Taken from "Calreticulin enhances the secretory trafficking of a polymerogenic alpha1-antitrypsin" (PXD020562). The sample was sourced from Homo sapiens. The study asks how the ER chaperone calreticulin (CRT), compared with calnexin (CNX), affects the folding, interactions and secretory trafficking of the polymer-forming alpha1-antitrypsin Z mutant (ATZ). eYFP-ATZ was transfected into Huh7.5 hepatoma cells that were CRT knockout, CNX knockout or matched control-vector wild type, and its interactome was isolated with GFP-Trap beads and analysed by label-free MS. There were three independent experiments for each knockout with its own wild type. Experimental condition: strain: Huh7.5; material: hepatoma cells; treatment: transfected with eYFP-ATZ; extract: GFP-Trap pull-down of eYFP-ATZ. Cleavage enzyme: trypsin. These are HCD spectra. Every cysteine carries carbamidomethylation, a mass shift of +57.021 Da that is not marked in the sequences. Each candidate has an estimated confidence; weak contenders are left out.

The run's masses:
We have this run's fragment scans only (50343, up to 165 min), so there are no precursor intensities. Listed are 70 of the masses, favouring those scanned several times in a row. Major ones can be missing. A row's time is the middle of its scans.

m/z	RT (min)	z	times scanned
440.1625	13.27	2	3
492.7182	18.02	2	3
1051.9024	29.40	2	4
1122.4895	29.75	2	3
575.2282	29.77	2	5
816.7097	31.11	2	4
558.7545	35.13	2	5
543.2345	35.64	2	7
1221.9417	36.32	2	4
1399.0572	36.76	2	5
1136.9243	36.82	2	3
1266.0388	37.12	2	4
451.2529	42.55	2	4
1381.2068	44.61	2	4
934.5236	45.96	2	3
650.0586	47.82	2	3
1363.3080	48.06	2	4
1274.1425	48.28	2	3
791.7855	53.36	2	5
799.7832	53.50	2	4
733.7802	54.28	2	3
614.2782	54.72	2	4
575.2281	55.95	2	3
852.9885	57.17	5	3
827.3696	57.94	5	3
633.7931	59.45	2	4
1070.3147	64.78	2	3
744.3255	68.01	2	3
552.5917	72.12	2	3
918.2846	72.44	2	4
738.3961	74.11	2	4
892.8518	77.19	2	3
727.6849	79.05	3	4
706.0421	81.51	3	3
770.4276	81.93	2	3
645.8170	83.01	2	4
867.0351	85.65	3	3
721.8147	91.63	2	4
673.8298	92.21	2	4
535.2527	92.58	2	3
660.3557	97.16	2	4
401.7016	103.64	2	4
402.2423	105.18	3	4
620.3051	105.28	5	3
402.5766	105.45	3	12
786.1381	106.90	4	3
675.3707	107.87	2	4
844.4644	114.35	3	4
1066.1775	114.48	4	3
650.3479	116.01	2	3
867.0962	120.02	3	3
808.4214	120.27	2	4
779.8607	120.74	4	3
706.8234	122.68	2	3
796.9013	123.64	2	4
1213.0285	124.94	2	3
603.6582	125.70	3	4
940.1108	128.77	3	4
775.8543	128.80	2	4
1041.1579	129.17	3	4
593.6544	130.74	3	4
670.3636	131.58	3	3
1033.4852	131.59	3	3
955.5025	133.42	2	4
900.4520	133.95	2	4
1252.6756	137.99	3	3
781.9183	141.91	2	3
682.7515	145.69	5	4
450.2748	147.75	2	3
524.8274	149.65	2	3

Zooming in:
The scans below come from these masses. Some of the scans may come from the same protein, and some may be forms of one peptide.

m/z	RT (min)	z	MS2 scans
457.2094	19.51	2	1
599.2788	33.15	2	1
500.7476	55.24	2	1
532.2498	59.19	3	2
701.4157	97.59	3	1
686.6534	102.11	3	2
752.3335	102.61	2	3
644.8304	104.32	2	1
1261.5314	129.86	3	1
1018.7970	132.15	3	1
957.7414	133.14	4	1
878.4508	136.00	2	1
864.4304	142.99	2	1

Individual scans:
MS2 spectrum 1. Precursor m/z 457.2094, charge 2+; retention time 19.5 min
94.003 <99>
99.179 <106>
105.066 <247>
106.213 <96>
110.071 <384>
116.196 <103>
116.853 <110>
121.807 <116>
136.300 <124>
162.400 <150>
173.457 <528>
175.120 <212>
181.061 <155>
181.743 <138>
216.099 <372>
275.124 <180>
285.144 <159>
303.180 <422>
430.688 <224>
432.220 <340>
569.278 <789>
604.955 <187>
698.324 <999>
Match: SQEHEQR
Confidence in the match: 99%
Fragment matches:
110.071	Imm-H
175.120	y1+
216.099	b2+
285.144	y4++
303.180	y2+
432.220	y3+
569.278	y4+
698.324	y5+

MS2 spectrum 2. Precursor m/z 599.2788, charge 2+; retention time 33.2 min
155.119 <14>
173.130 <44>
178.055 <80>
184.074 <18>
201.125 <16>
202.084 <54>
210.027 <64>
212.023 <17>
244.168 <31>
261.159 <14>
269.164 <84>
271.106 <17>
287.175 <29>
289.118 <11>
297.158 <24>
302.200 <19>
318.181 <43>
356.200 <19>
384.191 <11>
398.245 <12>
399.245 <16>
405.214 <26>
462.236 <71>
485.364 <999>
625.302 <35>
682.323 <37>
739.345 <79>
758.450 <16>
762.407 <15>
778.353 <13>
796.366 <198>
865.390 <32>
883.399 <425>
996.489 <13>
Match: GGSISGGGYGSGGGK
Confidence in the match: 99%
Fragment matches:
173.130	internal-SI-CO
184.074	b3-H2O+
201.125	internal-SI
202.084	b3+
261.159	y3+
297.158	b4-H2O+
318.181	y4+
384.191	b5-H2O+
405.214	y5+
462.236	y6+
625.302	y7+
682.323	y8+
739.345	y9+
778.353	y10-H2O+
796.366	y10+
865.390	y11-H2O+
883.399	y11+
996.489	y12+

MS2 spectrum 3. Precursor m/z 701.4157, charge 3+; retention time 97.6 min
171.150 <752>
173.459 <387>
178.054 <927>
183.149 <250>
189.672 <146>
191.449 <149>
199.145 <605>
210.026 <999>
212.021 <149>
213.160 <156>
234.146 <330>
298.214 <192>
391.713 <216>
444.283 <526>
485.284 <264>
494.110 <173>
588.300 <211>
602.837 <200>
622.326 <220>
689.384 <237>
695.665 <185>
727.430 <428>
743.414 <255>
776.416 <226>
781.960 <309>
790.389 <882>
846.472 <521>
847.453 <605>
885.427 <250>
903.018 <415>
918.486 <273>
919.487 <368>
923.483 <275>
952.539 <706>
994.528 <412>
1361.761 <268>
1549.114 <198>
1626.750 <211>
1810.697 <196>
Match: VVVLEVQQRPQVPSVPISK
Confidence in the match: 90%
Fragment matches:
171.150	a2+
199.145	b2+
234.146	y2+
298.214	b3+
444.283	y4+
727.430	y7+
781.960	y14++
846.472	y15++
903.018	y16++

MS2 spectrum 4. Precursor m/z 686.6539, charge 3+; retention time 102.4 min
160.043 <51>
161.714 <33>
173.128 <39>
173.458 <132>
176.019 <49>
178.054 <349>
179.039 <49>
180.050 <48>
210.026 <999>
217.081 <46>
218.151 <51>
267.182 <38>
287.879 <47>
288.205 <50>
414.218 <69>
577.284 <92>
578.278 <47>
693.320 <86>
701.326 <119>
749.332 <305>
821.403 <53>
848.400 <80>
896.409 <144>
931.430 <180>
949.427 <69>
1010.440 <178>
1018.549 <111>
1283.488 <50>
Match: LYHSEAFTVNFGDTEEAK
Confidence in the match: 99%
Fragment matches:
218.151	y2+
414.218	b3+
577.284	y5+
701.326	b6+
749.332	y7+
848.400	b7+
896.409	y8+
931.430	b8-H2O+
949.427	b8+
1010.440	y9+

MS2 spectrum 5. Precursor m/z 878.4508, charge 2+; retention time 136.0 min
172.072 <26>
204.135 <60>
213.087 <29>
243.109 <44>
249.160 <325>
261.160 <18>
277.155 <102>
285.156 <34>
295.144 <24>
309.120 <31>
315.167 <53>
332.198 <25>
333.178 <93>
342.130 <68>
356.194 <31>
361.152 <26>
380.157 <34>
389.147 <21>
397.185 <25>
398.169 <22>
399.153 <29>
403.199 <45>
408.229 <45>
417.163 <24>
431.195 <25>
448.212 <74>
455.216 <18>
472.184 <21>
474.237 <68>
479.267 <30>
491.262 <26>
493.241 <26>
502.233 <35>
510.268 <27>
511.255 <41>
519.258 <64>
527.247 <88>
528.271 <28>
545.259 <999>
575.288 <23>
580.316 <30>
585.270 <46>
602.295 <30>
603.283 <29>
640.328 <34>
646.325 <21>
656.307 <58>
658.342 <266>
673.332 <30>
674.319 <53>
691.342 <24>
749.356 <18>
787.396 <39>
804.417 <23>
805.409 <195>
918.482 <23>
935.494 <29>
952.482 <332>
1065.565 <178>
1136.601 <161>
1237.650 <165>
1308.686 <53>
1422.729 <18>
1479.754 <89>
Match: YLGNATAIFFLPDEGK
Confidence in the match: 99%
Fragment matches:
172.072	internal-GN
204.135	y2+
213.087	internal-PD
243.109	internal-GNA
249.160	a2+
261.160	internal-IF
277.155	b2+
285.156	internal-LGN
295.144	internal-FF
315.167	y3-H2O+
332.198	internal-AIF
333.178	y3+
342.130	internal-PDE
356.194	internal-LGNA
399.153	internal-PDEG
408.229	internal-IFF
431.195	b4-NH3+
455.216	internal-LPDE
479.267	internal-AIFF
491.262	a5+
502.233	b5-NH3+
519.258	b5+
527.247	y5-H2O+
545.259	y5+
602.295	b6-H2O+
603.283	b6-NH3+
640.328	y6-H2O+
658.342	y6+
673.332	b7-H2O+
674.319	b7-NH3+
691.342	b7+
787.396	b8-NH3+
805.409	y7+
952.482	y8+
1065.565	y9+
1136.601	y10+
1237.650	y11+
1422.729	y13+
1479.754	y14+

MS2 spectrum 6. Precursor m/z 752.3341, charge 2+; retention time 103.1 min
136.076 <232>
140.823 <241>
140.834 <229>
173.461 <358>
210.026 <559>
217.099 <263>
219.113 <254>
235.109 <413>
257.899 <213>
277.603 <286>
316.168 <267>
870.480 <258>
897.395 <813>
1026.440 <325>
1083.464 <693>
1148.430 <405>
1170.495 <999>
Match: FSVSGEGEGDATYGK
Confidence in the match: 90%
Fragment matches:
136.076	Imm-Y
217.099	b2-H2O+
235.109	b2+
316.168	b3-H2O+
897.395	y9+
1026.440	y10+
1083.464	y11+
1170.495	y12+

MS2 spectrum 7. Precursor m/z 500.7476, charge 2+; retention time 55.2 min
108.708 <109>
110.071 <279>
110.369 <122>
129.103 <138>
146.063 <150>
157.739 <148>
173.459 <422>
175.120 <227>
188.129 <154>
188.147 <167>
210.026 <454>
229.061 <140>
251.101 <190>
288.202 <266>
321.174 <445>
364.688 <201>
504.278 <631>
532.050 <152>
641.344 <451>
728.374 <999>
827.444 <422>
Match: (+42.01)-MVSHSELR
Confidence in the match: 99%
Fragment matches:
110.071	Imm-H
146.063	a1+
175.120	y1+
288.202	y2+
321.174	y5++
364.688	y6++
504.278	y4+
641.344	y5+
728.374	y6+
827.444	y7+

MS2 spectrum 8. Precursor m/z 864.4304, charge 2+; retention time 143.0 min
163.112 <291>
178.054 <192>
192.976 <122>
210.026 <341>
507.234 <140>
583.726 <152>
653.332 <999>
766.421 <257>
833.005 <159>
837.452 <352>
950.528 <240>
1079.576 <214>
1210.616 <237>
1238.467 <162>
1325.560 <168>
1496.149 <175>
Match: TSITDMELALPDFFK
Confidence in the match: 90%
Fragment matches:
653.332	y5+
766.421	y6+
837.452	y7+
950.528	y8+
1079.576	y9+
1210.616	y10+

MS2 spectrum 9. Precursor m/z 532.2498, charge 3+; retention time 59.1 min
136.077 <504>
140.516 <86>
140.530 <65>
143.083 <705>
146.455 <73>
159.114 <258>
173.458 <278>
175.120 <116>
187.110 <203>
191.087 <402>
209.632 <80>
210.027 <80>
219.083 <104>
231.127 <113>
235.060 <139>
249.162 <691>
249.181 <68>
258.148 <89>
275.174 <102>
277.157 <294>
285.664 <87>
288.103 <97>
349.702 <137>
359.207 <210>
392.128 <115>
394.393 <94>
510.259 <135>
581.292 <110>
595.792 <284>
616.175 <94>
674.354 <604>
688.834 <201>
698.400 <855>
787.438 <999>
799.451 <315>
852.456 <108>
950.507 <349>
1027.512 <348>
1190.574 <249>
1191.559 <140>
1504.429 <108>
Match: unassigned

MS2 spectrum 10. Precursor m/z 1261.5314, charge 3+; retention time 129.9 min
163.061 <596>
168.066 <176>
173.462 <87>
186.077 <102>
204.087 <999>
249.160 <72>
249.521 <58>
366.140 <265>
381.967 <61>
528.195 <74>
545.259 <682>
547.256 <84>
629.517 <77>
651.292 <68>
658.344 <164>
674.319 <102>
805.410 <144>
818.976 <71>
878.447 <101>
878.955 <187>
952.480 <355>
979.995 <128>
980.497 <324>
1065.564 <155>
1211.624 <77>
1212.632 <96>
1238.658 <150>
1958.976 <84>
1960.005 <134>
Match: YLGN(+2026.69)ATAIFFLPDEGK
Confidence in the match: 90%
Fragment matches:
168.066	HexNAc-2H2O
186.077	HexNAc-H2O
204.087	HexNAc
249.160	a2+
366.140	HexHexNAc
528.195	Hex2HexNAc
545.259	y5+
658.344	y6+
674.319	b7-NH3+
805.410	y7+
878.447	Y0++
878.955	Y0++ 13C
952.480	y8+
979.995	Y1++
1065.564	y9+
1958.976	Y1+

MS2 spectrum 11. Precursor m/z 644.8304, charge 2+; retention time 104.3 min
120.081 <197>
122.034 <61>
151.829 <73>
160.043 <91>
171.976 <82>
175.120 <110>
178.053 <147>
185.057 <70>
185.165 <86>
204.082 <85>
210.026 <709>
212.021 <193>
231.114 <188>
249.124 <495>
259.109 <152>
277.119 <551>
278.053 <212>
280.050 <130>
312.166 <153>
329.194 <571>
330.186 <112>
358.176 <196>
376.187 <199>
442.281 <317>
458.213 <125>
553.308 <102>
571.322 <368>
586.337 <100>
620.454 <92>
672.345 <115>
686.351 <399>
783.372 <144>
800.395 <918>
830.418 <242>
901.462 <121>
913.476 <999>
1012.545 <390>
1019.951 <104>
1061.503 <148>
Match: EFVLNDELPGR
Confidence in the match: 99%
Fragment matches:
120.081	Imm-F
175.120	y1+
249.124	a2+
259.109	b2-H2O+
277.119	b2+
312.166	y3-NH3+
329.194	y3+
358.176	b3-H2O+
376.187	b3+
442.281	y4+
553.308	y5-H2O+
571.322	y5+
686.351	y6+
783.372	y7-NH3+
800.395	y7+
913.476	y8+
1012.545	y9+

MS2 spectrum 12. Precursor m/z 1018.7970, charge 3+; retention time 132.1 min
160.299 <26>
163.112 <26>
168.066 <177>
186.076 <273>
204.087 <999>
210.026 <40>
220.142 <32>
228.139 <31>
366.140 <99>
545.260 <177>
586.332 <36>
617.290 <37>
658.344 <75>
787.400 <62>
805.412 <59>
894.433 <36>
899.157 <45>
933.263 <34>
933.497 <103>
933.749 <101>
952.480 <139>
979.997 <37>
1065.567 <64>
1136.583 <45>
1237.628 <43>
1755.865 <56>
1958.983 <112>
Match: no confident match

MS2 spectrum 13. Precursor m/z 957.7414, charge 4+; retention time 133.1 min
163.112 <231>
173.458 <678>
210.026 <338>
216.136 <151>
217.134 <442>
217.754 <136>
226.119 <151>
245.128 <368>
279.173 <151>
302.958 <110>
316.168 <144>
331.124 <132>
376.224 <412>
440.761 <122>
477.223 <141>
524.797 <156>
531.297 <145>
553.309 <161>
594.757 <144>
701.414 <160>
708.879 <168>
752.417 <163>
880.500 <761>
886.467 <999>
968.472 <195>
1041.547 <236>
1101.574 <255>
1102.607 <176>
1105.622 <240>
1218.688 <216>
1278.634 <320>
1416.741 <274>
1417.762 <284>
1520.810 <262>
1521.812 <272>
Match: LGQRPLSQPAGISTNPFMTGPSSSPFASKPPTTNPFL
Confidence in the match: 90%
Fragment matches:
216.136	internal-SK
217.134	internal-PF-CO
226.119	internal-QP
245.128	internal-PF
279.173	y2+
376.224	y3+
440.761	b8++
524.797	b10++
553.309	b11++
708.879	y13++
880.500	b8+
886.467	y8+
1101.574	y10+
1105.622	b11+
1218.688	b12+
1416.741	y13+
1520.810	b15+
1521.812	b15+ 13C

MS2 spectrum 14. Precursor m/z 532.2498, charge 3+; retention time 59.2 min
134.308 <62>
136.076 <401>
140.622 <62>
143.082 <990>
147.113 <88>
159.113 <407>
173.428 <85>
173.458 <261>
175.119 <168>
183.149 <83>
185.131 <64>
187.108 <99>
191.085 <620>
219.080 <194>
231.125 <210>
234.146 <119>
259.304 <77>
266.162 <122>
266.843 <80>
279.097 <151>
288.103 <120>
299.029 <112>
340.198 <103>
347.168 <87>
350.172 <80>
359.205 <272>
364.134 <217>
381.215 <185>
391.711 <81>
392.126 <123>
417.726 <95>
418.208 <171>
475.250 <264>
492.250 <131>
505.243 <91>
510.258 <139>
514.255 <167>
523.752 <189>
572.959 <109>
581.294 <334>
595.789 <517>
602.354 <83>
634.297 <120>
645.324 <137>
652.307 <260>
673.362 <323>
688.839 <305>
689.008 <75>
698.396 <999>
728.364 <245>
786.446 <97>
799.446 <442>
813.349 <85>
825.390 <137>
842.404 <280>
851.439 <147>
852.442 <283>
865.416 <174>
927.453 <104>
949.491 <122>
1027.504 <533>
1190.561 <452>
Match: unidentified

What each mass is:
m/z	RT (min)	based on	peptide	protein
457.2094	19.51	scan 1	SQEHEQR	CKAP4
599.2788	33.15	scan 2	GGSISGGGYGSGGGK	KRT2 (or a close relative), a contaminant
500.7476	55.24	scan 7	(+42.01)-MVSHSELR	PSPH
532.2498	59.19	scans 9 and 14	unknown	-
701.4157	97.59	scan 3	VVVLEVQQRPQVPSVPISK	USP19
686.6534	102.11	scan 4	LYHSEAFTVNFGDTEEAK	SERPINA1
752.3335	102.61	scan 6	FSVSGEGEGDATYGK	GFP
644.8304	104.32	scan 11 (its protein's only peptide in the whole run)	EFVLNDELPGR	FMO1 (rests on one peptide)
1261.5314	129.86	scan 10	YLGN(+2026.69)ATAIFFLPDEGK	SERPINA1
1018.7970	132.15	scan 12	unknown	-
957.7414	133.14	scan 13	LGQRPLSQPAGISTNPFMTGPSSSPFASKPPTTNPFL	AGFG2
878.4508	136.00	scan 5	YLGNATAIFFLPDEGK	SERPINA1
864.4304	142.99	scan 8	TSITDMELALPDFFK	CRTAP

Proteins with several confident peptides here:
- Scans 4, 5 and 10: 2 peptides of Alpha-1-antitrypsin (SERPINA1, P01009). These scans cover residues 161-178 and 268-283 of its 418 residues.